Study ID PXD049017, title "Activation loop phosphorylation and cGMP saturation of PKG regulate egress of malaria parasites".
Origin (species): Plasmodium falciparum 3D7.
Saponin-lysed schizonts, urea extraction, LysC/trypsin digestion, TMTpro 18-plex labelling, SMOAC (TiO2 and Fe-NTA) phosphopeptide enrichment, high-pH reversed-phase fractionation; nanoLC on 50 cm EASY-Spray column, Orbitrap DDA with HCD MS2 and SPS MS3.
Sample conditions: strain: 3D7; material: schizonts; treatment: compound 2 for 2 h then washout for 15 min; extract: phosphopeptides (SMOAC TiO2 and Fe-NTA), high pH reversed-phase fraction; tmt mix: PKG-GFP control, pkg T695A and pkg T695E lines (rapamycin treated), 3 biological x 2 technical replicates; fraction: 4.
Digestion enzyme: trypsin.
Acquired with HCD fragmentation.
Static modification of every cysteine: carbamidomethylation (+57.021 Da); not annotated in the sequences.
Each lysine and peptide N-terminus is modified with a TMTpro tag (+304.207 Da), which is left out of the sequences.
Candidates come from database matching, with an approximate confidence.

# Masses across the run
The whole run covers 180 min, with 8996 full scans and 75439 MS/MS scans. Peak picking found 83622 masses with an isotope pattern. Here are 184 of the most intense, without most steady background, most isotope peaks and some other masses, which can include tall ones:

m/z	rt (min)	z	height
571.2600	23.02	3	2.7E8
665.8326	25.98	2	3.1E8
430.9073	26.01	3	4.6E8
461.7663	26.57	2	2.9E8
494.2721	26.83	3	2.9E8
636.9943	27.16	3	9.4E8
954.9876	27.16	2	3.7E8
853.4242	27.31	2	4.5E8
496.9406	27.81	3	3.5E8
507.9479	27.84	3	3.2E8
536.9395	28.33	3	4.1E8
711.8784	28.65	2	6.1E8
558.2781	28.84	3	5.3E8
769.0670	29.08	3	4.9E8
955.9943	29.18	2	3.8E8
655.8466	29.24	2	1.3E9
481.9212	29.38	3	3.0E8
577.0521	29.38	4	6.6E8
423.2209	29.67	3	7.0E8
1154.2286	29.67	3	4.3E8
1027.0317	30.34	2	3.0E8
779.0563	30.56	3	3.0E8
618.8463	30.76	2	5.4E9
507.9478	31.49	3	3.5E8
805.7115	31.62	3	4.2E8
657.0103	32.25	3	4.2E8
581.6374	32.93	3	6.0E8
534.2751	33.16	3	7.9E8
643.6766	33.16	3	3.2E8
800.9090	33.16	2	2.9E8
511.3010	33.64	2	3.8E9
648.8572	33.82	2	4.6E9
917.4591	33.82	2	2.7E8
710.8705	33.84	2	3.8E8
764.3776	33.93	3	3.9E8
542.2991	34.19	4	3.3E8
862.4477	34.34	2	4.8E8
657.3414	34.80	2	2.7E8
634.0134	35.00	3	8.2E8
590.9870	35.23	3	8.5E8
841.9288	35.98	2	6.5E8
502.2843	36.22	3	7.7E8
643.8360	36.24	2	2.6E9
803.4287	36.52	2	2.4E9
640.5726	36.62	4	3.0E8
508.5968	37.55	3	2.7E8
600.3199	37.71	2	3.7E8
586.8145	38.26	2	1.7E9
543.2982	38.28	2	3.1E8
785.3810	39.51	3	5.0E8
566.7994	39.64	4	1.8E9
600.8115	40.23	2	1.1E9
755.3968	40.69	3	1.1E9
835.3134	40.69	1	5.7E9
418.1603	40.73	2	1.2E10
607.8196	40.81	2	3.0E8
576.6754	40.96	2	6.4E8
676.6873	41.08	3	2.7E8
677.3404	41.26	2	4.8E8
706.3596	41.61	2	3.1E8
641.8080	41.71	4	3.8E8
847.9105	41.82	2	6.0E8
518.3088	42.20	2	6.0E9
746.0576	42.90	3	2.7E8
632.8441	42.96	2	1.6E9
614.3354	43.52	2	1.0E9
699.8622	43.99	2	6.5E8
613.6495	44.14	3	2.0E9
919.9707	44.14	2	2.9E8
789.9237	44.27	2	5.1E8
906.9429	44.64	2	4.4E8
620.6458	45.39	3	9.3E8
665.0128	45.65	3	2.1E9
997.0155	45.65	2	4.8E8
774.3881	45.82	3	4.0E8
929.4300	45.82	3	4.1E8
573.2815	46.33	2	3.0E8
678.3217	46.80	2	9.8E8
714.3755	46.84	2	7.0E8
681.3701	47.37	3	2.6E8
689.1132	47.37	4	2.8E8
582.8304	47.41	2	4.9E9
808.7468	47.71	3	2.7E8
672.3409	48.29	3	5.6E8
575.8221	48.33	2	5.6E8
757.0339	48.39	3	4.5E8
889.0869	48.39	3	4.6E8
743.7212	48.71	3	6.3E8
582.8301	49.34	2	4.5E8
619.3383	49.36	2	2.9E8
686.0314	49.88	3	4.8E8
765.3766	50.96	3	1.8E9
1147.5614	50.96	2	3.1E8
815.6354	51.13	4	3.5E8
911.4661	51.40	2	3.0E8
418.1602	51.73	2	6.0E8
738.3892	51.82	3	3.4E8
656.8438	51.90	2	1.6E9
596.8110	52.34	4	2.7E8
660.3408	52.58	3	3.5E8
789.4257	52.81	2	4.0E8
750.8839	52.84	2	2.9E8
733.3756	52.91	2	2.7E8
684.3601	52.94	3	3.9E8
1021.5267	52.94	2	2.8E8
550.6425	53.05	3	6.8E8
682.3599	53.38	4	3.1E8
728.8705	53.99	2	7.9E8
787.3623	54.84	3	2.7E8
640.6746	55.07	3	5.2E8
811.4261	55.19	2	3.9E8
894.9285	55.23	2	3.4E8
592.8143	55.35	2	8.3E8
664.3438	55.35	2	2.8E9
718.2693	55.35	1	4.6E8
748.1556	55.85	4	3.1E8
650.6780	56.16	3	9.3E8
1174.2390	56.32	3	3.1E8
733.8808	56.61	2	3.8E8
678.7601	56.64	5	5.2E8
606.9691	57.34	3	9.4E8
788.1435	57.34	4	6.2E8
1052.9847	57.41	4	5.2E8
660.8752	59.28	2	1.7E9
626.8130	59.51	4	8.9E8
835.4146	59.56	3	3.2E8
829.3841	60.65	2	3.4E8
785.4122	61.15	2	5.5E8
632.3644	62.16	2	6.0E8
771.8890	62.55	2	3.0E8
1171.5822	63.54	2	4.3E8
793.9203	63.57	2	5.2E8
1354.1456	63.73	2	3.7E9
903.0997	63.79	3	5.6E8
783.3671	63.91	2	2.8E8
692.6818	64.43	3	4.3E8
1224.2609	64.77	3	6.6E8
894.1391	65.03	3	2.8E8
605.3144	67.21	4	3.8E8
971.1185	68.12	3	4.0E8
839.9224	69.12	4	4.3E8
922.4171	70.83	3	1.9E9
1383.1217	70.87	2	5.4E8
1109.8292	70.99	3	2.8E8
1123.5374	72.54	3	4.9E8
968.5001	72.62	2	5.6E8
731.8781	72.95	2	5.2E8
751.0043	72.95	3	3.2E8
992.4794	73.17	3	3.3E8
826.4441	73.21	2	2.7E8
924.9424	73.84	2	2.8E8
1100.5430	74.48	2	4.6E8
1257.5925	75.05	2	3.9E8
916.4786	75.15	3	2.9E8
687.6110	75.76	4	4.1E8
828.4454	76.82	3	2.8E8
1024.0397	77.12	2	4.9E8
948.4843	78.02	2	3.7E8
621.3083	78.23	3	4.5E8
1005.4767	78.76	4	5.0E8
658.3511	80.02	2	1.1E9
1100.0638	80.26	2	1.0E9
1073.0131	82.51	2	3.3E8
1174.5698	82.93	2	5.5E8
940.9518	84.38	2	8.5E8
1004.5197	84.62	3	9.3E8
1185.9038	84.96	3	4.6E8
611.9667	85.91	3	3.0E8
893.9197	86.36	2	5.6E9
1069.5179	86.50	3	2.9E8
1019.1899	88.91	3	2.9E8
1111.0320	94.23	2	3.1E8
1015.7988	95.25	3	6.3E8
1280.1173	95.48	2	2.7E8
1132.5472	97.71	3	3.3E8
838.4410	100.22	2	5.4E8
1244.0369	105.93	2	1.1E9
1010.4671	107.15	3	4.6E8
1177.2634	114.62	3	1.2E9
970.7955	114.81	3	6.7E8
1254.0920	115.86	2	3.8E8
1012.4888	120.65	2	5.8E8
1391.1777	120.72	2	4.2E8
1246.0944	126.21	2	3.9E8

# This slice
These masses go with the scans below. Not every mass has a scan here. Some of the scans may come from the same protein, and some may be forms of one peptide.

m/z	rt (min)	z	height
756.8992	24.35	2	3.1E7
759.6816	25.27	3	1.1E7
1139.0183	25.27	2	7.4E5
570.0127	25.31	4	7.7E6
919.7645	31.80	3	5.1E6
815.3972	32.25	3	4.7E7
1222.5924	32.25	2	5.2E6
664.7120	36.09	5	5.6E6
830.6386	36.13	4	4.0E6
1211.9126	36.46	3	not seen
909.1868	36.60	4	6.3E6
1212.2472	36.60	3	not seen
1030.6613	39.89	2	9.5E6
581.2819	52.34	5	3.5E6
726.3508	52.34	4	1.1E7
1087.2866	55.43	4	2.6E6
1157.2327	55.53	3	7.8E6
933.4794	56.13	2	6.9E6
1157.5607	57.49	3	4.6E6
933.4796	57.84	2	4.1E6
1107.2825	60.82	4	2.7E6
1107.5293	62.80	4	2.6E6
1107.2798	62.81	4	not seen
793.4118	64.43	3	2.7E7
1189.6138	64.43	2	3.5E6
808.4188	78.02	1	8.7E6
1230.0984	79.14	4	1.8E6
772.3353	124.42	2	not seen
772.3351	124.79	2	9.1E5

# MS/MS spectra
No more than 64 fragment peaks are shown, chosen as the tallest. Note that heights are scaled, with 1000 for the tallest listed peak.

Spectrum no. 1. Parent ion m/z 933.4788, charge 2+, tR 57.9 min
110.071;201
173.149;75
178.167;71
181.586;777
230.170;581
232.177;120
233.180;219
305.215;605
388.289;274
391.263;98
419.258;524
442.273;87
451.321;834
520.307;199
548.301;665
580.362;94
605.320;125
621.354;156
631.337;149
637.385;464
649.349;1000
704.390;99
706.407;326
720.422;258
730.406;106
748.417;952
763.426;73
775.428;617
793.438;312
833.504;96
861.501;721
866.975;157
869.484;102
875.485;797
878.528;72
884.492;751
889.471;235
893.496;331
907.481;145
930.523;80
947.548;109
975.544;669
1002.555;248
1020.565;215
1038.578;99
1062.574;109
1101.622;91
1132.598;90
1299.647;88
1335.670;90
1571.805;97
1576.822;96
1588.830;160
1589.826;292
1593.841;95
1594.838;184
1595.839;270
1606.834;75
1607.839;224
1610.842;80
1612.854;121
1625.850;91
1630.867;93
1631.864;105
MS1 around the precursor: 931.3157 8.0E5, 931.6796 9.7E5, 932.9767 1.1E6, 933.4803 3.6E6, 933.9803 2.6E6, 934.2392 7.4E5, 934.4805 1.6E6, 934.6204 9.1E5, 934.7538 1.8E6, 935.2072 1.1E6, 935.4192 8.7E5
Sequences that fit:
1. NETVLNSS[Phospho]GEK (99%)
From: THUMP domain-containing protein (PF3D7_1249100, Q8I4U3)
Interpreted peaks:
| m/z | ion |
|---|---|
| 451.321 | y1 +K |
| 580.362 | y2 +E |
| 637.385 | y3 +G |
| 419.258 | b1 +N |
| 548.301 | b2 +E |
| 649.349 | b3 +T |
| 748.417 | b4 +V |
| 861.501 | b5 +L |
| 975.544 | b6 +N |
| 1062.574 | b7 +S |
| 706.407 | y4-H3PO4 |
| 793.438 | y5-H3PO4 |
| 907.481 | y6-H3PO4 |
| 1020.565 | y7-H3PO4 |
| 631.337 | b3-H2O |
| 730.406 | b4-H2O |
| 391.263 | a1 |
| 520.307 | a2 |
| 621.354 | a3 |
| 720.422 | a4 |
| 833.504 | a5 |
| 947.548 | a6 |
| 884.492 | prec-H3PO4^2 |
| 305.215 | tag ion |

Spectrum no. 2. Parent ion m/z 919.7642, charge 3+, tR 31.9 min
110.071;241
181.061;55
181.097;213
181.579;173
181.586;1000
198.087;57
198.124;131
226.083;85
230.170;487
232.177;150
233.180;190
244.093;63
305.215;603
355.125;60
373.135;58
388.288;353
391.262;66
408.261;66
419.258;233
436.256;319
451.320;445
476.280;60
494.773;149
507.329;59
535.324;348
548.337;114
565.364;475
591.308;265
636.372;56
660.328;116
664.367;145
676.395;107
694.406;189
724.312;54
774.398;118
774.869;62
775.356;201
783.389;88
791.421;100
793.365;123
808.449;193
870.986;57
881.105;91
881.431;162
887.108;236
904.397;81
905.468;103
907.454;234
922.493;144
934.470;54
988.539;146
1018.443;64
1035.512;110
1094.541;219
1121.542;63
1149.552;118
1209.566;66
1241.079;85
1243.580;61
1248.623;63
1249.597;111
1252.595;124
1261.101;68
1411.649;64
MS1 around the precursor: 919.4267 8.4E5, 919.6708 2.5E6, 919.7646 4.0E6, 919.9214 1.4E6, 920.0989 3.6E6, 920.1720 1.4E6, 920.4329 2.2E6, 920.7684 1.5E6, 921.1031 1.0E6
Sequences that fit:
1. NGDS[Phospho]DENKN[Deamidated]GDNNENK (90%)
From: THUMP domain-containing protein (PF3D7_1249100, Q8I4U3)
Interpreted peaks:
| m/z | ion |
|---|---|
| 451.320 | y1 +K |
| 565.364 | y2 +N |
| 694.406 | y3 +E |
| 808.449 | y4 +N |
| 922.493 | y5 +N |
| 1094.541 | y7 +GD |
| 1209.566 | y8 +N[Deamidated] |
| 419.258 | b1 +N |
| 476.280 | b2 +G |
| 591.308 | b3 +D |
| 774.869 | b8^2 |
| 548.337 | y2-NH3 |
| 676.395 | y3-H2O |
| 791.421 | y4-NH3 |
| 905.468 | y5-NH3 |
| 934.470 | y11-NH3^2 |
| 660.328 | b4-H3PO4 |
| 775.356 | b5-H3PO4 |
| 904.397 | b6-H3PO4 |
| 1018.443 | b7-H3PO4 |
| 783.389 | b9-H3PO4^2 |
| 391.262 | a1 |
| 887.108 | prec-H3PO4^3 |
| 305.215 | tag ion |

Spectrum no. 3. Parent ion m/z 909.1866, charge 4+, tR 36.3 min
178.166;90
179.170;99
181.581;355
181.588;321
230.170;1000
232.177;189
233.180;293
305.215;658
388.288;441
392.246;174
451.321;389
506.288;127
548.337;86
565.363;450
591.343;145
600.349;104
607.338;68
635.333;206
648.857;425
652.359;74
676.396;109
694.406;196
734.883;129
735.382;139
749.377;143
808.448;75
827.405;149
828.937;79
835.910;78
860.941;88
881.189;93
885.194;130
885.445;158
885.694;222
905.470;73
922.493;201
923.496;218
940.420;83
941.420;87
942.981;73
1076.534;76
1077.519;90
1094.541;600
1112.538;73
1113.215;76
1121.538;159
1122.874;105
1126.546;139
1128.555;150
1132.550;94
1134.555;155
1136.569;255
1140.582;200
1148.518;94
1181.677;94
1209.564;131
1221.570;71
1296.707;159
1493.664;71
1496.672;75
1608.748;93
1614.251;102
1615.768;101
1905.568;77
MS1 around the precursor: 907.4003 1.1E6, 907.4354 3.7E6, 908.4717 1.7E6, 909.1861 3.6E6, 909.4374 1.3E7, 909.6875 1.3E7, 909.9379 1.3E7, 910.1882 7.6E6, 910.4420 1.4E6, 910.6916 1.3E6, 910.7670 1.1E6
Against scan 2, this peptide measures about 876.45 Da heavier. Recurring here: scan 2's y1, y2, y3, y4, y5 and y7.
Sequences that fit:
1. SNENKN[Deamidated]GDS[Phospho]DENKNGDNNENK (80%)
2. SNENKNGDS[Phospho]DENKN[Deamidated]GDNNENK (10%)
From: THUMP domain-containing protein (PF3D7_1249100, Q8I4U3)
Interpreted peaks, taking the likeliest candidate:
| m/z | ion |
|---|---|
| 451.321 | y1 +K |
| 565.363 | y2 +N |
| 694.406 | y3 +E |
| 808.448 | y4 +N |
| 922.493 | y5 +N |
| 1094.541 | y7 +GD |
| 392.246 | b1 +S |
| 506.288 | b2 +N |
| 635.333 | b3 +E |
| 749.377 | b4 +N |
| 1181.677 | b5 +K |
| 591.343 | b5^2 |
| 1296.707 | b6 +N[Deamidated] |
| 648.857 | b6^2 |
| 734.883 | b8^2 +GD |
| 940.420 | b11^2 +S[Phospho]DE |
| 548.337 | y2-NH3 |
| 676.396 | y3-H2O |
| 905.470 | y5-NH3 |
| 1076.534 | y7-H2O |
| 1077.519 | y7-NH3 |
| 607.338 | a3 |
| 305.215 | tag ion |
| 735.382 | b8^2+i |
| 923.496 | y5+i |

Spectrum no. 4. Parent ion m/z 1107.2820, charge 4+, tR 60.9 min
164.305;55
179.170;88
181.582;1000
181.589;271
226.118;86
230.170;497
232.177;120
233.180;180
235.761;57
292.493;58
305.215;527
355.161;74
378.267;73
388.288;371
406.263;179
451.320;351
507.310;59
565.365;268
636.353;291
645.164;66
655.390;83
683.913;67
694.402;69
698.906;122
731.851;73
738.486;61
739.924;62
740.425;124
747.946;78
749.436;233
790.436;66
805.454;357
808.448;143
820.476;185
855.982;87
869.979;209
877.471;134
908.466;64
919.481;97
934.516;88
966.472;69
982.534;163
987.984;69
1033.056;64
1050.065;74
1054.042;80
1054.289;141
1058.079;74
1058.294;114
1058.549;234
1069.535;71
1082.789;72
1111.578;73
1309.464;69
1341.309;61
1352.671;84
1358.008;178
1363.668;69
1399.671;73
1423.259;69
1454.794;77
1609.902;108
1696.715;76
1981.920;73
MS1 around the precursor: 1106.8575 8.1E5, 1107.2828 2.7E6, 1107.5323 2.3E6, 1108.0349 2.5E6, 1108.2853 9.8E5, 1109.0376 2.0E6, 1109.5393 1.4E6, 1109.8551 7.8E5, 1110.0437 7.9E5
Sequences that fit:
1. TTELANKQDEPQEENGNEDT[Phospho]SKS[Phospho]NENK (80%)
2. TTELANKQDEPQEENGNEDTS[Phospho]KS[Phospho]NENK (15%)
Too few site-determining ions to place the modification firmly.
From: THUMP domain-containing protein (PF3D7_1249100, Q8I4U3)
Interpreted peaks, taking the likeliest candidate:
| m/z | ion |
|---|---|
| 451.320 | y1 +K |
| 565.365 | y2 +N |
| 694.402 | y3 +E |
| 808.448 | y4 +N |
| 406.263 | b1 +T |
| 507.310 | b2 +T |
| 636.353 | b3 +E |
| 749.436 | b4 +L |
| 820.476 | b5 +A |
| 934.516 | b6 +N |
| 683.913 | b7^2 +K |
| 747.946 | b8^2 +Q |
| 1609.902 | b9 +D |
| 805.454 | b9^2 |
| 869.979 | b10^2 +E |
| 982.534 | b12^2 +PQ |
| 1111.578 | b14^2 +EE |
| 790.436 | y4-H2O |
| 877.471 | y5-H3PO4 |
| 655.390 | y6-H3PO4^2 |
| 698.906 | y7-H3PO4^2 |
| 378.267 | a1 |
| 1082.789 | prec-H3PO4^4 |
| 355.161 | int(EPQ) |
| 305.215 | tag ion |

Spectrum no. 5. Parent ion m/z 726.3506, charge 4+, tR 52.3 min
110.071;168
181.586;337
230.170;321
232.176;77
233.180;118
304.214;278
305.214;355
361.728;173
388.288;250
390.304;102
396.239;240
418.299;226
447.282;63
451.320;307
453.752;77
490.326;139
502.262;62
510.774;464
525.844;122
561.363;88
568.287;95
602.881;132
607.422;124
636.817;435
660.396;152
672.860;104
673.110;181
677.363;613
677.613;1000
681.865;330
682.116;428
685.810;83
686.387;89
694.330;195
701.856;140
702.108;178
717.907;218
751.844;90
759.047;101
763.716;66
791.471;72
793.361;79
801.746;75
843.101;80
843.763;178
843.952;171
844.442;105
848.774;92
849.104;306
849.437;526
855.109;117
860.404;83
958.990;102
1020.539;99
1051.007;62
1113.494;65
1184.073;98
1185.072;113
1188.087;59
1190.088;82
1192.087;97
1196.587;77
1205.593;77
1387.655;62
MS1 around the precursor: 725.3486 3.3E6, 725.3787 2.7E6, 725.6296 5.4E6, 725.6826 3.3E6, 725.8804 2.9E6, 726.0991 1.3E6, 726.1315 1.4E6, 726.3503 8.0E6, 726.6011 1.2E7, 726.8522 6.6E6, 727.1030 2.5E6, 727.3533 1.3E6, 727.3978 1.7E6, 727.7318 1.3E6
Sequences that fit:
1. IKEAAT[Phospho]DDHDNDS[Phospho]DRK (99%)
From: THUMP domain-containing protein (PF3D7_1249100, Q8I4U3)
Interpreted peaks:
| m/z | ion |
|---|---|
| 451.320 | y1 +K |
| 607.422 | y2 +R |
| 304.214 | y2^2 |
| 361.728 | y3^2 +D |
| 685.810 | y8^2 |
| 418.299 | b1 +I |
| 490.326 | b3^2 +KE |
| 525.844 | b4^2 +A |
| 561.363 | b5^2 +A |
| 791.471 | y4-H3PO4 |
| 396.239 | y4-H3PO4^2 |
| 453.752 | y5-H3PO4^2 |
| 1020.539 | y6-H3PO4 |
| 510.774 | y6-H3PO4^2 |
| 568.287 | y7-H3PO4^2 |
| 636.817 | y8-H3PO4^2 |
| 1387.655 | y9-H3PO4 |
| 694.330 | y9-H3PO4^2 |
| 751.844 | y10-H3PO4^2 |
| 602.881 | b6-H3PO4^2 |
| 660.396 | b7-H3PO4^2 |
| 717.907 | b8-H3PO4^2 |
| 843.952 | b10-H3PO4^2 |
| 390.304 | a1 |
| 701.856 | prec-H3PO4^4 |
| 110.071 | imm(H) |
| 305.214 | tag ion |
| 702.108 | prec-H3PO4^4+i |

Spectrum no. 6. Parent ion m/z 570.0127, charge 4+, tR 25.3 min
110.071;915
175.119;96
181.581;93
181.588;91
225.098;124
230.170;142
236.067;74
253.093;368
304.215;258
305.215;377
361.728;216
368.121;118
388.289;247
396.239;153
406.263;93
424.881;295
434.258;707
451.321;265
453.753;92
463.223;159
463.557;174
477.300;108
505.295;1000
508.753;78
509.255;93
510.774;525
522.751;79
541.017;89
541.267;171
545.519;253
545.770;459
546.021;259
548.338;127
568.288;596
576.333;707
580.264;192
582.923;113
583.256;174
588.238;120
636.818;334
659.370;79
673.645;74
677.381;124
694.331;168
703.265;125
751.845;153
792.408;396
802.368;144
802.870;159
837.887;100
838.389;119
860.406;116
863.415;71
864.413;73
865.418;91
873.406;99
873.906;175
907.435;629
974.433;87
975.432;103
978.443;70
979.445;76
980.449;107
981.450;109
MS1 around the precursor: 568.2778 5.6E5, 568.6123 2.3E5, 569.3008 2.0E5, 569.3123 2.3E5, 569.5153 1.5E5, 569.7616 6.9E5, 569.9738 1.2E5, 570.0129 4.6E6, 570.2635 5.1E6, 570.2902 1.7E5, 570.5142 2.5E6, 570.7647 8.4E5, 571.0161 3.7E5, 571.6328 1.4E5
Against scan 5, the neutral mass is about 625.35 Da lighter. The peaks in common include that scan's y1, y2^2 and y3^2.
Sequences that fit:
1. EAATDDHDNDS[Phospho]DRK (99%)
From: THUMP domain-containing protein (PF3D7_1249100, Q8I4U3)
Interpreted peaks:
| m/z | ion |
|---|---|
| 451.321 | y1 +K |
| 304.215 | y2^2 +R |
| 361.728 | y3^2 +D |
| 434.258 | b1 +E |
| 505.295 | b2 +A |
| 576.333 | b3 +A |
| 677.381 | b4 +T |
| 792.408 | b5 +D |
| 907.435 | b6 +D |
| 522.751 | b7^2 +H |
| 580.264 | b8^2 +D |
| 396.239 | y4-H3PO4^2 |
| 453.753 | y5-H3PO4^2 |
| 510.774 | y6-H3PO4^2 |
| 568.288 | y7-H3PO4^2 |
| 636.818 | y8-H3PO4^2 |
| 694.331 | y9-H3PO4^2 |
| 751.845 | y10-H3PO4^2 |
| 802.368 | y11-H3PO4^2 |
| 837.887 | y12-H3PO4^2 |
| 873.406 | y13-H3PO4^2 |
| 659.370 | b4-H2O |
| 406.263 | a1 |
| 477.300 | a2 |
| 548.338 | a3 |
| 545.519 | prec-H3PO4^4 |
| 225.098 | int(DH-CO) |
| 253.093 | int(DH) |
| 368.121 | int(DDH) |
| 110.071 | imm(H) |
| 305.215 | tag ion |
| 545.770 | prec-H3PO4^4+i |
| 546.021 | prec-H3PO4^4+2i |
| 802.870 | y11-H3PO4^2+i |
| 838.389 | y12-H3PO4^2+i |
| 873.906 | y13-H3PO4^2+i |

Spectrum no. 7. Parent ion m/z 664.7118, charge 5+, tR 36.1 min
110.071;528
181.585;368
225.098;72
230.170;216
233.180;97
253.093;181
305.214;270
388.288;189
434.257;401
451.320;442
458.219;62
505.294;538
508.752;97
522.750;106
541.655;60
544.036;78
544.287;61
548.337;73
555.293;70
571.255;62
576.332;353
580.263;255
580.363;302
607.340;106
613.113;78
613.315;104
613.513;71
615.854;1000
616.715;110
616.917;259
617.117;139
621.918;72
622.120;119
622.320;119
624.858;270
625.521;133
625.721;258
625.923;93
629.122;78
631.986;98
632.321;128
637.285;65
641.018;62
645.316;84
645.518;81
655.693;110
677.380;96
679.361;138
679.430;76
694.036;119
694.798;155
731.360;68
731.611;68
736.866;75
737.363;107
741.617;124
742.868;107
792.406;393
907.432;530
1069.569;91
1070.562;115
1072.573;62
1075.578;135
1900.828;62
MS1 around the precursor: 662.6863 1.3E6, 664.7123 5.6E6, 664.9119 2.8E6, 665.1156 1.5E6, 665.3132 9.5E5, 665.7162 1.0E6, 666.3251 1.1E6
Sequences that fit:
1. EAATDDHDNDS[Phospho]DRKTS[Phospho]NVEK (45%)
2. EAATDDHDNDSDRKT[Phospho]S[Phospho]NVEK (30%)
3. EAATDDHDNDS[Phospho]DRKT[Phospho]SNVEK (20%)
Too few site-determining ions to place the modification firmly.
From: THUMP domain-containing protein (PF3D7_1249100, Q8I4U3)
Interpreted peaks, taking the likeliest candidate:
| m/z | ion |
|---|---|
| 451.320 | y1 +K |
| 580.363 | y2 +E |
| 679.430 | y3 +V |
| 434.257 | b1 +E |
| 505.294 | b2 +A |
| 576.332 | b3 +A |
| 677.380 | b4 +T |
| 792.406 | b5 +D |
| 907.432 | b6 +D |
| 522.750 | b7^2 +H |
| 580.263 | b8^2 +D |
| 637.285 | b9^2 +N |
| 694.798 | b10^2 +D |
| 571.255 | b8-H2O^2 |
| 548.337 | a3 |
| 110.071 | imm(H) |
| 305.214 | tag ion |

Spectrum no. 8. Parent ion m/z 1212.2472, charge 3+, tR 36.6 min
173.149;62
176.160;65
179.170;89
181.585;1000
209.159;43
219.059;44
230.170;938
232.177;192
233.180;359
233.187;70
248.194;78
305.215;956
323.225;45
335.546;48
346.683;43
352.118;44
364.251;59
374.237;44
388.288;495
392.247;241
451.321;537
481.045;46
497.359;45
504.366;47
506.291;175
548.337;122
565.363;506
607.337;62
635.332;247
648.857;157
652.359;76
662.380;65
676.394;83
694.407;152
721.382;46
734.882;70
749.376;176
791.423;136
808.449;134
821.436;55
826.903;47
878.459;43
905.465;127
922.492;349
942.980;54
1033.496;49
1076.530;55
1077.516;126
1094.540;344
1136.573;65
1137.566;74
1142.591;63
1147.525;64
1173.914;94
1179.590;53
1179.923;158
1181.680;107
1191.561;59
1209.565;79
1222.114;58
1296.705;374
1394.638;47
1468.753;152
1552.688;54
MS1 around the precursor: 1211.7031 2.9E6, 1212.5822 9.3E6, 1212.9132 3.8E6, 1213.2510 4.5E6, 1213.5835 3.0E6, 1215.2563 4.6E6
Sequences that fit:
1. SNENKN[Deamidated]GDS[Phospho]DENKNGDNNENK selected as M+1 (90%)
From: THUMP domain-containing protein (PF3D7_1249100, Q8I4U3)
Interpreted peaks:
| m/z | ion |
|---|---|
| 451.321 | y1 +K |
| 565.363 | y2 +N |
| 694.407 | y3 +E |
| 808.449 | y4 +N |
| 922.492 | y5 +N |
| 1094.540 | y7 +GD |
| 392.247 | b1 +S |
| 506.291 | b2 +N |
| 635.332 | b3 +E |
| 749.376 | b4 +N |
| 1181.680 | b5 +K |
| 1296.705 | b6 +N[Deamidated] |
| 648.857 | b6^2 |
| 1468.753 | b8 +GD |
| 734.882 | b8^2 |
| 548.337 | y2-NH3 |
| 676.394 | y3-H2O |
| 791.423 | y4-NH3 |
| 905.465 | y5-NH3 |
| 1076.530 | y7-H2O |
| 1077.516 | y7-NH3 |
| 1191.561 | y8-NH3 |
| 826.903 | b10-H3PO4^2 |
| 364.251 | a1 |
| 607.337 | a3 |
| 721.382 | a4 |
| 662.380 | int(NKN[Deamidated]) |
| 305.215 | tag ion |

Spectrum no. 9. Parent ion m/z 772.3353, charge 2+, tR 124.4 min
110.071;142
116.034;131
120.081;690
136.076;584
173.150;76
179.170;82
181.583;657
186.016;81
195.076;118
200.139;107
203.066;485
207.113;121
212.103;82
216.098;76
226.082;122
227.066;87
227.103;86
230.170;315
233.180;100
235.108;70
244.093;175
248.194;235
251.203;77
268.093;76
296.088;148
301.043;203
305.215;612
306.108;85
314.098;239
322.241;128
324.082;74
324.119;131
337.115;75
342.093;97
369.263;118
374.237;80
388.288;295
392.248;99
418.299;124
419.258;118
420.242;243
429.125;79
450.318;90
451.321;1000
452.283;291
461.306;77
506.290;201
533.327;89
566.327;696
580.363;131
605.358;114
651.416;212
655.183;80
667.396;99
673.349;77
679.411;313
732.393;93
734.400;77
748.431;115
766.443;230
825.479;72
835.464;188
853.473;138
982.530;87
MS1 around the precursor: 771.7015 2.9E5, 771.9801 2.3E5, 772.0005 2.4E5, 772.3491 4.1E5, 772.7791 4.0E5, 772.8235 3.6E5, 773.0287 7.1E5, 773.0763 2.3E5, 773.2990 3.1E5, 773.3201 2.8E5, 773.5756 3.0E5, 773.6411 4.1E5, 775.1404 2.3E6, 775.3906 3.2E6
Sequences that fit:
1. FNISSFNEDS[Phospho] (99%)
From: THUMP domain-containing protein (PF3D7_1249100, Q8I4U3)
Interpreted peaks:
| m/z | ion |
|---|---|
| 186.016 | y1 +S[Phospho] |
| 301.043 | y2 +D |
| 452.283 | b1 +F |
| 566.327 | b2 +N |
| 679.411 | b3 +I |
| 766.443 | b4 +S |
| 853.473 | b5 +S |
| 203.066 | y2-H3PO4 |
| 748.431 | b4-H2O |
| 835.464 | b5-H2O |
| 982.530 | b6-H2O |
| 651.416 | a3 |
| 825.479 | a5 |
| 120.081 | imm(F) |
| 305.215 | tag ion |

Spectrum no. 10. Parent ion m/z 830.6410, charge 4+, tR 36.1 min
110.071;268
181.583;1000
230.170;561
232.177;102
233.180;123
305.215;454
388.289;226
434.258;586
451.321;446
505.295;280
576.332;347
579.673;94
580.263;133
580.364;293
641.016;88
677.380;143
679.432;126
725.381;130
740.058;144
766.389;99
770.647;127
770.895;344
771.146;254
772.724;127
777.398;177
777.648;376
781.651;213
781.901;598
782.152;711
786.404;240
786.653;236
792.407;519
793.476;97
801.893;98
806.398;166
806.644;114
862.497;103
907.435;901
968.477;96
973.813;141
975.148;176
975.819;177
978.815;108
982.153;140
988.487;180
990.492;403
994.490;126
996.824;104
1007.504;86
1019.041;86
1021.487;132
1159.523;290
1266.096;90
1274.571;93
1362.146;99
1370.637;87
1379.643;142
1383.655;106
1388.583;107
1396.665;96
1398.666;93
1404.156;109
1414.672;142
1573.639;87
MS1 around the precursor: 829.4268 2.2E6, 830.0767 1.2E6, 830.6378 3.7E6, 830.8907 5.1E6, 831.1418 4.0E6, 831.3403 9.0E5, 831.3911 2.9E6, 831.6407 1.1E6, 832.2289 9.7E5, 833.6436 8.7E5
Relative to scan 6, the neutral mass is about 1042.51 Da heavier. Recurring here: scan 6's b1, b2, b3, b4, b5, b6, b8^2 and y1.
Sequences that fit:
1. EAATDDHDNDS[Phospho]DRKTS[Phospho]NVEK (65%)
2. EAATDDHDNDSDRKT[Phospho]S[Phospho]NVEK (25%)
3. EAATDDHDNDS[Phospho]DRKT[Phospho]SNVEK (5%)
Too few site-determining ions to place the modification firmly.
From: THUMP domain-containing protein (PF3D7_1249100, Q8I4U3)
Interpreted peaks, taking the likeliest candidate:
| m/z | ion |
|---|---|
| 451.321 | y1 +K |
| 580.364 | y2 +E |
| 679.432 | y3 +V |
| 793.476 | y4 +N |
| 434.258 | b1 +E |
| 505.295 | b2 +A |
| 576.332 | b3 +A |
| 677.380 | b4 +T |
| 792.407 | b5 +D |
| 907.435 | b6 +D |
| 1159.523 | b8 +HD |
| 580.263 | b8^2 |
| 1388.583 | b10 +ND |
| 862.497 | y5-H3PO4 |
| 110.071 | imm(H) |
| 305.215 | tag ion |

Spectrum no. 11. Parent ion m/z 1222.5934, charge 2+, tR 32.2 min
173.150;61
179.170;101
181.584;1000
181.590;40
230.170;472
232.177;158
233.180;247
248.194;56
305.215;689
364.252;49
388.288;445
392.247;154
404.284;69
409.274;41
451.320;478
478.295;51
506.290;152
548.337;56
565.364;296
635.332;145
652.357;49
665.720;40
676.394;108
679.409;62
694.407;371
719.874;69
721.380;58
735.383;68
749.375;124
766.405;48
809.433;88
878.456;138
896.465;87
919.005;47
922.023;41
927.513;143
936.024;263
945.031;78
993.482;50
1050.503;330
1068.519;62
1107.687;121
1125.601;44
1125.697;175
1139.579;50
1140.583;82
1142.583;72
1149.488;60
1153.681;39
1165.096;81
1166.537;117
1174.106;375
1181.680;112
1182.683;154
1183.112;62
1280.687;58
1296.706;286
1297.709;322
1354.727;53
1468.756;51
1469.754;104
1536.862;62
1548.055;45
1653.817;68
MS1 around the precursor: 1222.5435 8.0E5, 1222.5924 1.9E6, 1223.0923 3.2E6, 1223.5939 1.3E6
Sequences that fit:
1. SNENKN[Deamidated]GDS[Phospho]DENK (90%)
From: THUMP domain-containing protein (PF3D7_1249100, Q8I4U3)
Interpreted peaks:
| m/z | ion |
|---|---|
| 451.320 | y1 +K |
| 565.364 | y2 +N |
| 694.407 | y3 +E |
| 809.433 | y4 +D |
| 392.247 | b1 +S |
| 506.290 | b2 +N |
| 635.332 | b3 +E |
| 749.375 | b4 +N |
| 1181.680 | b5 +K |
| 1296.706 | b6 +N[Deamidated] |
| 1468.756 | b8 +GD |
| 548.337 | y2-NH3 |
| 676.394 | y3-H2O |
| 878.456 | y5-H3PO4 |
| 993.482 | y6-H3PO4 |
| 1050.503 | y7-H3PO4 |
| 364.252 | a1 |
| 478.295 | a2 |
| 721.380 | a4 |
| 1153.681 | a5 |
| 305.215 | tag ion |
| 1182.683 | b5+i |
| 1297.709 | b6+i |

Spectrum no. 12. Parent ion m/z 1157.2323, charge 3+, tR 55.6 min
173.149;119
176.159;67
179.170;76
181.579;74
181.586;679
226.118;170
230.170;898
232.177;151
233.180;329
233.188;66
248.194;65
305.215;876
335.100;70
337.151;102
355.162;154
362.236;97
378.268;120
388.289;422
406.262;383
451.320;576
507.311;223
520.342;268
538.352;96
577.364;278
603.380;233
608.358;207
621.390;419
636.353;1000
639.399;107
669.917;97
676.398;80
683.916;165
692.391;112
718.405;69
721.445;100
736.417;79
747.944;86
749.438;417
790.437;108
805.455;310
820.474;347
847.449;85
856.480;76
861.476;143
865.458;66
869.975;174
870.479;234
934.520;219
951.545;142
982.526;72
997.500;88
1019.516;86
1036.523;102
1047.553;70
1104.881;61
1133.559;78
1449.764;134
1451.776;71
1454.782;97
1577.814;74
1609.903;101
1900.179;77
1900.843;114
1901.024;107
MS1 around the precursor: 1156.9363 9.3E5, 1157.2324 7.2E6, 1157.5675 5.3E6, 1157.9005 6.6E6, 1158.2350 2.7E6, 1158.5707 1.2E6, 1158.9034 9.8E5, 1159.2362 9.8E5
Sequences that fit:
1. TTELANKQDEPQEENGNEDTS[Phospho]K (65%)
2. TTELANKQDEPQEENGNEDT[Phospho]SK (30%)
Too few site-determining ions to place the modification firmly.
From: THUMP domain-containing protein (PF3D7_1249100, Q8I4U3)
Interpreted peaks, taking the likeliest candidate:
| m/z | ion |
|---|---|
| 451.320 | y1 +K |
| 406.262 | b1 +T |
| 507.311 | b2 +T |
| 636.353 | b3 +E |
| 749.438 | b4 +L |
| 820.474 | b5 +A |
| 934.520 | b6 +N |
| 683.916 | b7^2 +K |
| 747.944 | b8^2 +Q |
| 1609.903 | b9 +D |
| 805.455 | b9^2 |
| 869.975 | b10^2 +E |
| 982.526 | b12^2 +PQ |
| 520.342 | y2-H3PO4 |
| 621.390 | y3-H3PO4 |
| 736.417 | y4-H3PO4 |
| 865.458 | y5-H3PO4 |
| 1036.523 | y7-H3PO4 |
| 378.268 | a1 |
| 608.358 | a3 |
| 721.445 | a4 |
| 226.118 | int(PQ) |
| 337.151 | int(EPQ-H2O) |
| 355.162 | int(EPQ) |
| 676.398 | int(KQD) |
| 790.437 | int(NKQD) |
| 305.215 | tag ion |
| 870.479 | b10^2+i |

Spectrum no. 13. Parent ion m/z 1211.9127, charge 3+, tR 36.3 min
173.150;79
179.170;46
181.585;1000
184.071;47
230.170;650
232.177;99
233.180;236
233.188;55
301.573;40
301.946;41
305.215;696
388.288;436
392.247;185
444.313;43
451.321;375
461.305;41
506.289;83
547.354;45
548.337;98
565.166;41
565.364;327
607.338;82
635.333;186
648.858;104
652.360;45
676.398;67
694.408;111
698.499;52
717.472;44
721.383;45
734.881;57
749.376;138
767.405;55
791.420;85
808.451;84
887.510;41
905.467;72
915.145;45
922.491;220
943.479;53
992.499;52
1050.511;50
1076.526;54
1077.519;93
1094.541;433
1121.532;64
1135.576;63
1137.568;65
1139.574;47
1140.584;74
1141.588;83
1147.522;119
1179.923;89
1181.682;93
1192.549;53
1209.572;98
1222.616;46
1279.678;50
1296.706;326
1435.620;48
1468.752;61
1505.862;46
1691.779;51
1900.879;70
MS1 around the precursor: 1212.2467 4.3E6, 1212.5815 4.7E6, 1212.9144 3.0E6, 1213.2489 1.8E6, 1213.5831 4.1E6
Against scan 2, the neutral mass is about 876.45 Da heavier. Shared peaks include that scan's y1, y2, y3, y4, y5 and y7.
Sequences that fit:
1. SNENKN[Deamidated]GDS[Phospho]DENKNGDNNENK (90%)
From: THUMP domain-containing protein (PF3D7_1249100, Q8I4U3)
Interpreted peaks:
| m/z | ion |
|---|---|
| 451.321 | y1 +K |
| 565.364 | y2 +N |
| 694.408 | y3 +E |
| 808.451 | y4 +N |
| 922.491 | y5 +N |
| 1094.541 | y7 +GD |
| 392.247 | b1 +S |
| 506.289 | b2 +N |
| 635.333 | b3 +E |
| 749.376 | b4 +N |
| 1181.682 | b5 +K |
| 1296.706 | b6 +N[Deamidated] |
| 648.858 | b6^2 |
| 1468.752 | b8 +GD |
| 734.881 | b8^2 |
| 547.354 | y2-H2O |
| 548.337 | y2-NH3 |
| 676.398 | y3-H2O |
| 791.420 | y4-NH3 |
| 905.467 | y5-NH3 |
| 1076.526 | y7-H2O |
| 1077.519 | y7-NH3 |
| 1279.678 | b6-NH3 |
| 607.338 | a3 |
| 721.383 | a4 |
| 305.215 | tag ion |

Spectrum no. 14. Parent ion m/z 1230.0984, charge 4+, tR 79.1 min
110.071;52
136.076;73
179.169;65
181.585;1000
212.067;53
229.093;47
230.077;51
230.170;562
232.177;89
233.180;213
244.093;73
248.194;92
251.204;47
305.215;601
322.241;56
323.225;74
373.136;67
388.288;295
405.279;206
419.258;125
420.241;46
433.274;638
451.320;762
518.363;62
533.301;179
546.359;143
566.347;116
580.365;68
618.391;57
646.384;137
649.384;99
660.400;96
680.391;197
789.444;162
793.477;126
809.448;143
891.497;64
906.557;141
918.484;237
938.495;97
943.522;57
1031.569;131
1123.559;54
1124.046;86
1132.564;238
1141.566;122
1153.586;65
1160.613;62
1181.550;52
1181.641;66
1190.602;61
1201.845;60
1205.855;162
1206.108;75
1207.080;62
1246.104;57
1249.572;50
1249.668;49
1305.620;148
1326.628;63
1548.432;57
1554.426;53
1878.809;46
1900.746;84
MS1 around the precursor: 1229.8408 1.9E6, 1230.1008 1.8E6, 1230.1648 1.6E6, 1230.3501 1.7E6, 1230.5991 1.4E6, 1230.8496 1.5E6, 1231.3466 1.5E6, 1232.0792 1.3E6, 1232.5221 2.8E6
Sequences that fit: no reliable match

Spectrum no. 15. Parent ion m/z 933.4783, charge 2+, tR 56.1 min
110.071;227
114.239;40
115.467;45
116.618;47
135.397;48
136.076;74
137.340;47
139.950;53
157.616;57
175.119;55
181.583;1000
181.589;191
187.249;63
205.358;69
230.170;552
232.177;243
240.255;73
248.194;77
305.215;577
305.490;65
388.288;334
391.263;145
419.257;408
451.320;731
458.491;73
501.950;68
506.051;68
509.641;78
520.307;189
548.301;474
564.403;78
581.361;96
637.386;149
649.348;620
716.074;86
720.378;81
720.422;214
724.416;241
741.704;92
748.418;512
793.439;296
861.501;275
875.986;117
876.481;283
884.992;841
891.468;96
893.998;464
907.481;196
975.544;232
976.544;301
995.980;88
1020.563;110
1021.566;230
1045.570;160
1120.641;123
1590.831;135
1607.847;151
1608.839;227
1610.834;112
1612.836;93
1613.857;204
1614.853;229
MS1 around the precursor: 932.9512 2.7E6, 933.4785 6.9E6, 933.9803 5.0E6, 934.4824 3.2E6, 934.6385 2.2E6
The same precursor as scan 1, but 2 min earlier. A modification may sit on another residue here, which would move the fragments between the two sites. The peaks in common include scan 1's b1, b2, b3, b4, b5, b6, y1 and y3.
Sequences that fit:
1. NETVLNS[Phospho]SGEK (95%)
From: THUMP domain-containing protein (PF3D7_1249100, Q8I4U3)
Interpreted peaks:
| m/z | ion |
|---|---|
| 451.320 | y1 +K |
| 637.386 | y3 +GE |
| 724.416 | y4 +S |
| 419.257 | b1 +N |
| 548.301 | b2 +E |
| 649.348 | b3 +T |
| 748.418 | b4 +V |
| 861.501 | b5 +L |
| 975.544 | b6 +N |
| 793.439 | y5-H3PO4 |
| 907.481 | y6-H3PO4 |
| 1020.563 | y7-H3PO4 |
| 391.263 | a1 |
| 520.307 | a2 |
| 720.422 | a4 |
| 305.215 | tag ion |

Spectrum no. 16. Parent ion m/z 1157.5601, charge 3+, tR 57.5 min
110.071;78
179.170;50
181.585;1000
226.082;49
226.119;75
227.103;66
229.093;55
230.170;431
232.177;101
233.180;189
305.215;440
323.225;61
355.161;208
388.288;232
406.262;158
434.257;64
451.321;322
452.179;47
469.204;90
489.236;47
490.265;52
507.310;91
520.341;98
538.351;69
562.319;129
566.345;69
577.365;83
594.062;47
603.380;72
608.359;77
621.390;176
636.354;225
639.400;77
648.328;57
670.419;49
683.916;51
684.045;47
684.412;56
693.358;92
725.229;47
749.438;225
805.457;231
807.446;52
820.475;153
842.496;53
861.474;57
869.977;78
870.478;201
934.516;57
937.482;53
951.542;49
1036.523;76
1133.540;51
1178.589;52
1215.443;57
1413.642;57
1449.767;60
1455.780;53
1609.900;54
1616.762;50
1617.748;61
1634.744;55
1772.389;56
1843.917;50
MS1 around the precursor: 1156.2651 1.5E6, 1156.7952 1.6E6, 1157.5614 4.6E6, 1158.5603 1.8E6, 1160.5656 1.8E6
Sequences that fit:
1. TTELANKQDEPQEEN[Deamidated]GNEDT[Phospho]SK (80%)
2. TTELANKQDEPQ[Deamidated]EENGNEDT[Phospho]SK (5%)
From: THUMP domain-containing protein (PF3D7_1249100, Q8I4U3)
Interpreted peaks, taking the likeliest candidate:
| m/z | ion |
|---|---|
| 451.321 | y1 +K |
| 538.351 | y2 +S |
| 406.262 | b1 +T |
| 507.310 | b2 +T |
| 636.354 | b3 +E |
| 749.438 | b4 +L |
| 820.475 | b5 +A |
| 934.516 | b6 +N |
| 683.916 | b7^2 +K |
| 1609.900 | b9 +QD |
| 805.457 | b9^2 |
| 869.977 | b10^2 +E |
| 520.341 | y2-H2O |
| 621.390 | y3-H3PO4 |
| 1036.523 | y7-H3PO4 |
| 1634.744 | y12-H3PO4 |
| 608.359 | a3 |
| 355.161 | int(EPQ) |
| 305.215 | tag ion |
| 684.412 | b7^2+i |

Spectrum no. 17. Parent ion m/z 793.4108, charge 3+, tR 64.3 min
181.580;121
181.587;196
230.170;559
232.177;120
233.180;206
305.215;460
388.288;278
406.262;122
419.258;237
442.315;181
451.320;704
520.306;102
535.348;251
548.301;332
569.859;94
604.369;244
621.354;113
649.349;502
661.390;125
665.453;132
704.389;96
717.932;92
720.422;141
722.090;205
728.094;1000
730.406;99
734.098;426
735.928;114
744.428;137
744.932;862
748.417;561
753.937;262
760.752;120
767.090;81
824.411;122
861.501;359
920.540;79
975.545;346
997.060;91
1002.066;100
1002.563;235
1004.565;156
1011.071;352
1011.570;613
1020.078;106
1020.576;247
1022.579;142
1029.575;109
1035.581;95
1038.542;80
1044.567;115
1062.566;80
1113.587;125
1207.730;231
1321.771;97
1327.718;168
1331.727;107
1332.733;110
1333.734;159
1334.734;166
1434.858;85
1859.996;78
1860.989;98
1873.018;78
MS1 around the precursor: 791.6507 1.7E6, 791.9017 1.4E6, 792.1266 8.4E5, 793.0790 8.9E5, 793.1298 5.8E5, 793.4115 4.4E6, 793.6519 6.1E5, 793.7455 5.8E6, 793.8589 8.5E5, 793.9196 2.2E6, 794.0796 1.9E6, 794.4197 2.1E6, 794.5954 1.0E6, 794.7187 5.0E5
Against scan 1, this peptide measures about 512.27 Da heavier. The peaks in common include scan 1's b1, b2, b3, b4, b5, b6 and y1.
Sequences that fit:
1. NETVLNS[Phospho]S[Phospho]GEKK (99%)
From: THUMP domain-containing protein (PF3D7_1249100, Q8I4U3)
Interpreted peaks:
| m/z | ion |
|---|---|
| 451.320 | y1 +K |
| 442.315 | y2^2 +K |
| 535.348 | y4^2 +GE |
| 419.258 | b1 +N |
| 548.301 | b2 +E |
| 649.349 | b3 +T |
| 748.417 | b4 +V |
| 861.501 | b5 +L |
| 975.545 | b6 +N |
| 569.859 | y5-H3PO4^2 |
| 730.406 | b4-H2O |
| 1044.567 | b7-H3PO4 |
| 520.306 | a2 |
| 621.354 | a3 |
| 720.422 | a4 |
| 760.752 | prec-H3PO4^3 |
| 305.215 | tag ion |

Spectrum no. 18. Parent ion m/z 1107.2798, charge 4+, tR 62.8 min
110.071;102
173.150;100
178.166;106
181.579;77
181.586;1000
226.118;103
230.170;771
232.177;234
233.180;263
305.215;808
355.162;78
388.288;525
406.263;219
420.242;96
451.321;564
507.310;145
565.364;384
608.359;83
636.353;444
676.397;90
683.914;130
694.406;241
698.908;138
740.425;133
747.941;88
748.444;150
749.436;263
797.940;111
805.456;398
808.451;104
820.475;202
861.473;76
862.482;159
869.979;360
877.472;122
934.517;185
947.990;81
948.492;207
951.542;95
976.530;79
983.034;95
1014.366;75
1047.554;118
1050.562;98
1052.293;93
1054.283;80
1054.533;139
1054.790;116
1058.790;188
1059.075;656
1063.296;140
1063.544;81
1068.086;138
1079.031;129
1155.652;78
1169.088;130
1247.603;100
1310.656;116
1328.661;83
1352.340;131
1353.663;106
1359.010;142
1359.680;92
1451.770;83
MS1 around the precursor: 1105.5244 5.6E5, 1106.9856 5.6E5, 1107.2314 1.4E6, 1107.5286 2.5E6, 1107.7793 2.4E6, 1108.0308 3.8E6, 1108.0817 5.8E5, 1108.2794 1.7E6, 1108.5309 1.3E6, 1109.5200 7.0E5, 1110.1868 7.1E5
Sequences that fit:
1. TTELANKQDEPQEENGNEDT[Phospho]SKS[Phospho]NENK (85%)
2. TTELANKQDEPQEENGNEDTS[Phospho]KS[Phospho]NENK (10%)
3. TTELANKQDEPQEENGNEDT[Phospho]S[Phospho]KSNENK (5%)
Too few site-determining ions to place the modification firmly.
From: THUMP domain-containing protein (PF3D7_1249100, Q8I4U3)
Interpreted peaks, taking the likeliest candidate:
| m/z | ion |
|---|---|
| 451.321 | y1 +K |
| 565.364 | y2 +N |
| 694.406 | y3 +E |
| 808.451 | y4 +N |
| 406.263 | b1 +T |
| 507.310 | b2 +T |
| 636.353 | b3 +E |
| 749.436 | b4 +L |
| 820.475 | b5 +A |
| 934.517 | b6 +N |
| 683.914 | b7^2 +K |
| 747.941 | b8^2 +Q |
| 805.456 | b9^2 +D |
| 869.979 | b10^2 +E |
| 676.397 | y3-H2O |
| 877.472 | y5-H3PO4 |
| 698.908 | y7-H3PO4^2 |
| 861.473 | b10-NH3^2 |
| 608.359 | a3 |
| 355.162 | int(EPQ) |
| 305.215 | tag ion |
| 748.444 | b8^2+i |

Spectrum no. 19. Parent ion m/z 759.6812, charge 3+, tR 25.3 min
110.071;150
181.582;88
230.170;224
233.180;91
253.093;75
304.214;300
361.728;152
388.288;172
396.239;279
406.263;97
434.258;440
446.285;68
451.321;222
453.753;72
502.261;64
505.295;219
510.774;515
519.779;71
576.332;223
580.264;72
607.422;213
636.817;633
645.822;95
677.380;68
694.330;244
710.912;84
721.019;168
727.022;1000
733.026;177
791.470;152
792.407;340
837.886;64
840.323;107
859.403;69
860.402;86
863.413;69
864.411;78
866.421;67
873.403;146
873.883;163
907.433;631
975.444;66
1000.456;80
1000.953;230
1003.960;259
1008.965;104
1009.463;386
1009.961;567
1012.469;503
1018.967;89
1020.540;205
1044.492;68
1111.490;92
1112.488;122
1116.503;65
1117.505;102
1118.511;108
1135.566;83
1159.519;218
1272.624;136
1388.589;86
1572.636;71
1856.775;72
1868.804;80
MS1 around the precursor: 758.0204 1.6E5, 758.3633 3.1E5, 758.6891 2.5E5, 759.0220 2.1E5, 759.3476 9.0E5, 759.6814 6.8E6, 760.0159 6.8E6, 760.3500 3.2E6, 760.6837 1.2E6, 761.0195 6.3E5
Same neutral mass as scan 6, at another charge and at about the same time. Shared peaks include scan 6's b3, b4, b5, b6, b8^2, y1, y2^2 and y3^2.
Sequences that fit:
1. EAATDDHDNDS[Phospho]DRK (99%)
From: THUMP domain-containing protein (PF3D7_1249100, Q8I4U3)
Interpreted peaks:
| m/z | ion |
|---|---|
| 451.321 | y1 +K |
| 607.422 | y2 +R |
| 304.214 | y2^2 |
| 361.728 | y3^2 +D |
| 1118.511 | y6 +NDS[Phospho] |
| 434.258 | b1 +E |
| 505.295 | b2 +A |
| 576.332 | b3 +A |
| 677.380 | b4 +T |
| 792.407 | b5 +D |
| 907.433 | b6 +D |
| 1044.492 | b7 +H |
| 1159.519 | b8 +D |
| 580.264 | b8^2 |
| 1388.589 | b10 +ND |
| 791.470 | y4-H3PO4 |
| 396.239 | y4-H3PO4^2 |
| 453.753 | y5-H3PO4^2 |
| 1020.540 | y6-H3PO4 |
| 510.774 | y6-H3PO4^2 |
| 1135.566 | y7-H3PO4 |
| 1272.624 | y8-H3PO4 |
| 636.817 | y8-H3PO4^2 |
| 694.330 | y9-H3PO4^2 |
| 837.886 | y12-H3PO4^2 |
| 873.403 | y13-H3PO4^2 |
| 1572.636 | b12-H3PO4 |
| 406.263 | a1 |
| 727.022 | prec-H3PO4^3 |
| 253.093 | int(DH) |
| 110.071 | imm(H) |

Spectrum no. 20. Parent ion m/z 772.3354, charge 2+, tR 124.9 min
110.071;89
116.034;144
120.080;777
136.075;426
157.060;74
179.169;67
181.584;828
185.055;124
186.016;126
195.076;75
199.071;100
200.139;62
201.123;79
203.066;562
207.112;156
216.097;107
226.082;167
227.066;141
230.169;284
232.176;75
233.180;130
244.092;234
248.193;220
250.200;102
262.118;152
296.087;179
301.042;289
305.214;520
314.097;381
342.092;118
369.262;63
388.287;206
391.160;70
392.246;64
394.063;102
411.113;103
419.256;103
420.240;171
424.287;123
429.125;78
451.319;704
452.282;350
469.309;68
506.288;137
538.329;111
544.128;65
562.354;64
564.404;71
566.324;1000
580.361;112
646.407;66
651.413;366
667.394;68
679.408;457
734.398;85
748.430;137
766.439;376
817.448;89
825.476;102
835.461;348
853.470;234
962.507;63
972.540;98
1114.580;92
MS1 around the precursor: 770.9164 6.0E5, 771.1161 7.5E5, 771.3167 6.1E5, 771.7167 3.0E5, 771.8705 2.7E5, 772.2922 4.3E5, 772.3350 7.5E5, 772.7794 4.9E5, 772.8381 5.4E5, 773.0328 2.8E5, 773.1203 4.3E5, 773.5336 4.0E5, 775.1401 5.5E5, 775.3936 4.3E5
Same precursor as scan 9 and at about the same time. The peaks in common include that scan's b1, b2, b3, b4, b5, y1 and y2.
Sequences that fit:
1. FNISSFNEDS[Phospho] (99%)
From: THUMP domain-containing protein (PF3D7_1249100, Q8I4U3)
Interpreted peaks:
| m/z | ion |
|---|---|
| 186.016 | y1 +S[Phospho] |
| 301.042 | y2 +D |
| 544.128 | y4 +NE |
| 452.282 | b1 +F |
| 566.324 | b2 +N |
| 679.408 | b3 +I |
| 766.439 | b4 +S |
| 853.470 | b5 +S |
| 1114.580 | b7 +FN |
| 203.066 | y2-H3PO4 |
| 748.430 | b4-H2O |
| 835.461 | b5-H2O |
| 424.287 | a1 |
| 538.329 | a2 |
| 651.413 | a3 |
| 825.476 | a5 |
| 201.123 | int(IS) |
| 216.097 | int(NE-CO) |
| 226.082 | int(NE-H2O) |
| 244.092 | int(NE) |
| 262.118 | int(FN) |
| 391.160 | int(FNE) |
| 120.080 | imm(F) |
| 305.214 | tag ion |

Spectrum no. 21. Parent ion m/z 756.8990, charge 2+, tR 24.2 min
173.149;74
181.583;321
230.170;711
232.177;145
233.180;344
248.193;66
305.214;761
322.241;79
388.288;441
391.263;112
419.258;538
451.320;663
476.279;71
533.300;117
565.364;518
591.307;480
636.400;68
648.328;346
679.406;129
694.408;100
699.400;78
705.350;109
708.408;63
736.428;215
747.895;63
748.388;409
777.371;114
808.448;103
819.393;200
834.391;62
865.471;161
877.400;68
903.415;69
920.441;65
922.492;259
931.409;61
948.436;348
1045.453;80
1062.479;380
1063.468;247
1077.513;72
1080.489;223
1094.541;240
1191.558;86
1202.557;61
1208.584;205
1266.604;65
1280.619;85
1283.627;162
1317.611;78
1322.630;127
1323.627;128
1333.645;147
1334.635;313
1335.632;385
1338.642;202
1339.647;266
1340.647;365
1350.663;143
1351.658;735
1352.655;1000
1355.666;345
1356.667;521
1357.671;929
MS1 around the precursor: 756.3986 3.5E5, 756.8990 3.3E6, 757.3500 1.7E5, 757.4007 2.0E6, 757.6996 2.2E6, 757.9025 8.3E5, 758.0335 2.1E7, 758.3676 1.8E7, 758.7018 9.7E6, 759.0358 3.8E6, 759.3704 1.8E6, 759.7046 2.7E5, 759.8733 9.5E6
Compared with scan 2, the neutral mass is about 1244.49 Da lighter. Shared peaks include scan 2's b2, b3, y1, y2, y3, y4, y5 and y7.
Sequences that fit:
1. NGDNNENK (99%)
From: THUMP domain-containing protein (PF3D7_1249100, Q8I4U3)
Interpreted peaks:
| m/z | ion |
|---|---|
| 451.320 | y1 +K |
| 565.364 | y2 +N |
| 694.408 | y3 +E |
| 808.448 | y4 +N |
| 922.492 | y5 +N |
| 1094.541 | y7 +GD |
| 419.258 | b1 +N |
| 476.279 | b2 +G |
| 591.307 | b3 +D |
| 705.350 | b4 +N |
| 819.393 | b5 +N |
| 948.436 | b6 +E |
| 1062.479 | b7 +N |
| 1077.513 | y7-NH3 |
| 931.409 | b6-NH3 |
| 1045.453 | b7-NH3 |
| 391.263 | a1 |
| 920.441 | a6 |
| 747.895 | prec-H2O^2 |
| 748.388 | prec-NH3^2 |
| 305.214 | tag ion |

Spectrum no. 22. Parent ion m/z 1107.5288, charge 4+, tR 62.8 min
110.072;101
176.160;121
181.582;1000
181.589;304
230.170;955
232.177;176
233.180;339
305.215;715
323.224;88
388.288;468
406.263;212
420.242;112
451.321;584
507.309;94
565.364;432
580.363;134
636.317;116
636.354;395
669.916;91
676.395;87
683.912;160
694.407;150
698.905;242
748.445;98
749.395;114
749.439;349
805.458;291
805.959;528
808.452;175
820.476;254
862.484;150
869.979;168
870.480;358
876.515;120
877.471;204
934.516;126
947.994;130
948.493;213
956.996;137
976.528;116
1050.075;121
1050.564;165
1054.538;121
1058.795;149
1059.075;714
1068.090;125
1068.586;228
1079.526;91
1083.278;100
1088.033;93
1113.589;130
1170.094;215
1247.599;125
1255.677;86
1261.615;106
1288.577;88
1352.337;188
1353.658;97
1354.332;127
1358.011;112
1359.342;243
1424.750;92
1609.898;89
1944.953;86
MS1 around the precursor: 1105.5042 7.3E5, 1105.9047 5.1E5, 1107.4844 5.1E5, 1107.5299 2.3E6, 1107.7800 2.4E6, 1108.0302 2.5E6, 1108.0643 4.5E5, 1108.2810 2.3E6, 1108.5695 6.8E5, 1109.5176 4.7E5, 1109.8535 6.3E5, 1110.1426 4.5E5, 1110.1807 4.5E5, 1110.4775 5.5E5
Sequences that fit:
1. TTELANKQDEPQEENGNEDT[Phospho]SKS[Phospho]NENK selected as M+1 (55%)
2. TTELANKQDEPQEEN[Deamidated]GNEDT[Phospho]S[Phospho]KSNENK (25%)
3. TTELANKQDEPQEENGNEDTS[Phospho]KS[Phospho]NENK selected as M+1 (5%)
From: THUMP domain-containing protein (PF3D7_1249100, Q8I4U3)
Interpreted peaks, taking the likeliest candidate:
| m/z | ion |
|---|---|
| 451.321 | y1 +K |
| 565.364 | y2 +N |
| 694.407 | y3 +E |
| 808.452 | y4 +N |
| 406.263 | b1 +T |
| 507.309 | b2 +T |
| 636.354 | b3 +E |
| 749.439 | b4 +L |
| 820.476 | b5 +A |
| 934.516 | b6 +N |
| 683.912 | b7^2 +K |
| 1609.898 | b9 +QD |
| 805.458 | b9^2 |
| 869.979 | b10^2 +E |
| 676.395 | y3-H2O |
| 877.471 | y5-H3PO4 |
| 698.905 | y7-H3PO4^2 |
| 305.215 | tag ion |
| 805.959 | b9^2+i |
| 870.480 | b10^2+i |

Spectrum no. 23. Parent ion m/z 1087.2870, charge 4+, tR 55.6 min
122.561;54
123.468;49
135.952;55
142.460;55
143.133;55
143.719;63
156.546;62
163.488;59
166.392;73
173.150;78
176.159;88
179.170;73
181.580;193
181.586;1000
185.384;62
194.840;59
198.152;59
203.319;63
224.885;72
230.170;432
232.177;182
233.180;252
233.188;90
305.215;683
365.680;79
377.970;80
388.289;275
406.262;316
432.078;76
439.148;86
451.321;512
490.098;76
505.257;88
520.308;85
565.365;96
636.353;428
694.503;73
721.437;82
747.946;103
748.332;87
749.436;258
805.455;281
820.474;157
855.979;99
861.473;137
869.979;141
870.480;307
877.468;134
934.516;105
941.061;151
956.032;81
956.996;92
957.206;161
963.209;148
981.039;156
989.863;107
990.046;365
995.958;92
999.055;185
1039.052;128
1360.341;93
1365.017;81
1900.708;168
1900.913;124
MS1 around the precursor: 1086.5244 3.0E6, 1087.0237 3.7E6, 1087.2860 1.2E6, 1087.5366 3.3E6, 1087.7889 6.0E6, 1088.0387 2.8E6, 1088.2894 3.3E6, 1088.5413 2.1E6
Against scan 18, the neutral mass is about 79.97 Da lighter. Recurring here: scan 18's b4, b5, b6, b8^2, b9^2, b10^2, y1 and y2.
Sequences that fit:
1. TTELANKQDEPQEENGNEDTSKS[Phospho]NENK (75%)
2. TTELANKQDEPQEENGNEDTS[Phospho]KSNENK (5%)
Too few site-determining ions to place the modification firmly.
From: THUMP domain-containing protein (PF3D7_1249100, Q8I4U3)
Interpreted peaks, taking the likeliest candidate:
| m/z | ion |
|---|---|
| 451.321 | y1 +K |
| 565.365 | y2 +N |
| 406.262 | b1 +T |
| 636.353 | b3 +TE |
| 749.436 | b4 +L |
| 820.474 | b5 +A |
| 934.516 | b6 +N |
| 747.946 | b8^2 +KQ |
| 805.455 | b9^2 +D |
| 869.979 | b10^2 +E |
| 877.468 | y5-H3PO4 |
| 956.996 | y12-H3PO4^2 |
| 721.437 | a4 |
| 305.215 | tag ion |

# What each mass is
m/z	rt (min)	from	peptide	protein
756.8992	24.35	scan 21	NGDNNENK	THUMP domain-containing protein (Q8I4U3)
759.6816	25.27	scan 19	EAATDDHDNDS[Phospho]DRK	THUMP domain-containing protein (Q8I4U3)
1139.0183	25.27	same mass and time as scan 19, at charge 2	EAATDDHDNDS[Phospho]DRK	THUMP domain-containing protein (Q8I4U3)
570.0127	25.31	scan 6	EAATDDHDNDS[Phospho]DRK	THUMP domain-containing protein (Q8I4U3)
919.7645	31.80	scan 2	NGDS[Phospho]DENKN[Deamidated]GDNNENK	THUMP domain-containing protein (Q8I4U3)
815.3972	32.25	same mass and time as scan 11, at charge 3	SNENKN[Deamidated]GDS[Phospho]DENK	THUMP domain-containing protein (Q8I4U3)
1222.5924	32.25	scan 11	SNENKN[Deamidated]GDS[Phospho]DENK	THUMP domain-containing protein (Q8I4U3)
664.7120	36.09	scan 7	EAATDDHDNDS[Phospho]DRKTS[Phospho]NVEK (site uncertain)	THUMP domain-containing protein (Q8I4U3)
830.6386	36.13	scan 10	EAATDDHDNDS[Phospho]DRKTS[Phospho]NVEK (site uncertain)	THUMP domain-containing protein (Q8I4U3)
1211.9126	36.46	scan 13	SNENKN[Deamidated]GDS[Phospho]DENKNGDNNENK	THUMP domain-containing protein (Q8I4U3)
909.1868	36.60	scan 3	SNENKN[Deamidated]GDS[Phospho]DENKNGDNNENK (uncertain)	THUMP domain-containing protein (Q8I4U3)
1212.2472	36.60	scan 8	SNENKN[Deamidated]GDS[Phospho]DENKNGDNNENK selected as M+1	THUMP domain-containing protein (Q8I4U3)
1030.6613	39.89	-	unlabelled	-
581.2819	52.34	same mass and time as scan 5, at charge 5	IKEAAT[Phospho]DDHDNDS[Phospho]DRK	THUMP domain-containing protein (Q8I4U3)
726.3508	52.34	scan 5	IKEAAT[Phospho]DDHDNDS[Phospho]DRK	THUMP domain-containing protein (Q8I4U3)
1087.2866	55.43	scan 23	TTELANKQDEPQEENGNEDTSKS[Phospho]NENK (site uncertain)	THUMP domain-containing protein (Q8I4U3)
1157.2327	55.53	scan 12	TTELANKQDEPQEENGNEDTS[Phospho]K (site uncertain)	THUMP domain-containing protein (Q8I4U3)
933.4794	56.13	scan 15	NETVLNS[Phospho]SGEK	THUMP domain-containing protein (Q8I4U3)
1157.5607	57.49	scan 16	TTELANKQDEPQEEN[Deamidated]GNEDT[Phospho]SK (uncertain)	THUMP domain-containing protein (Q8I4U3)
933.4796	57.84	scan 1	NETVLNSS[Phospho]GEK	THUMP domain-containing protein (Q8I4U3)
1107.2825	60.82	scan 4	TTELANKQDEPQEENGNEDT[Phospho]SKS[Phospho]NENK (site uncertain)	THUMP domain-containing protein (Q8I4U3)
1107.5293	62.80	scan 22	TTELANKQDEPQEENGNEDT[Phospho]SKS[Phospho]NENK selected as M+1 (modification uncertain)	THUMP domain-containing protein (Q8I4U3)
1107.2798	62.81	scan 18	TTELANKQDEPQEENGNEDT[Phospho]SKS[Phospho]NENK (site uncertain)	THUMP domain-containing protein (Q8I4U3)
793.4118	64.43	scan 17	NETVLNS[Phospho]S[Phospho]GEKK	THUMP domain-containing protein (Q8I4U3)
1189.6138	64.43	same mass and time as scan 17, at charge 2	NETVLNS[Phospho]S[Phospho]GEKK	THUMP domain-containing protein (Q8I4U3)
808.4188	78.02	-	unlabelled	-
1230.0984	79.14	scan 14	unlabelled	-
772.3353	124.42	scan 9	FNISSFNEDS[Phospho]	THUMP domain-containing protein (Q8I4U3)
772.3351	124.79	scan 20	FNISSFNEDS[Phospho]	THUMP domain-containing protein (Q8I4U3)

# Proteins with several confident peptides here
- Scans 1, 2, 3, 4, 5, 6, 7, 8, 9, 10, 11, 12, 13, 15, 16, 17, 18, 19, 20, 21, 22 and 23: 12 peptides of THUMP domain-containing protein (PF3D7_1249100, Q8I4U3). These scans cover residues 72-93, 210-252, 306-317 and 383-392 of its 392 residues.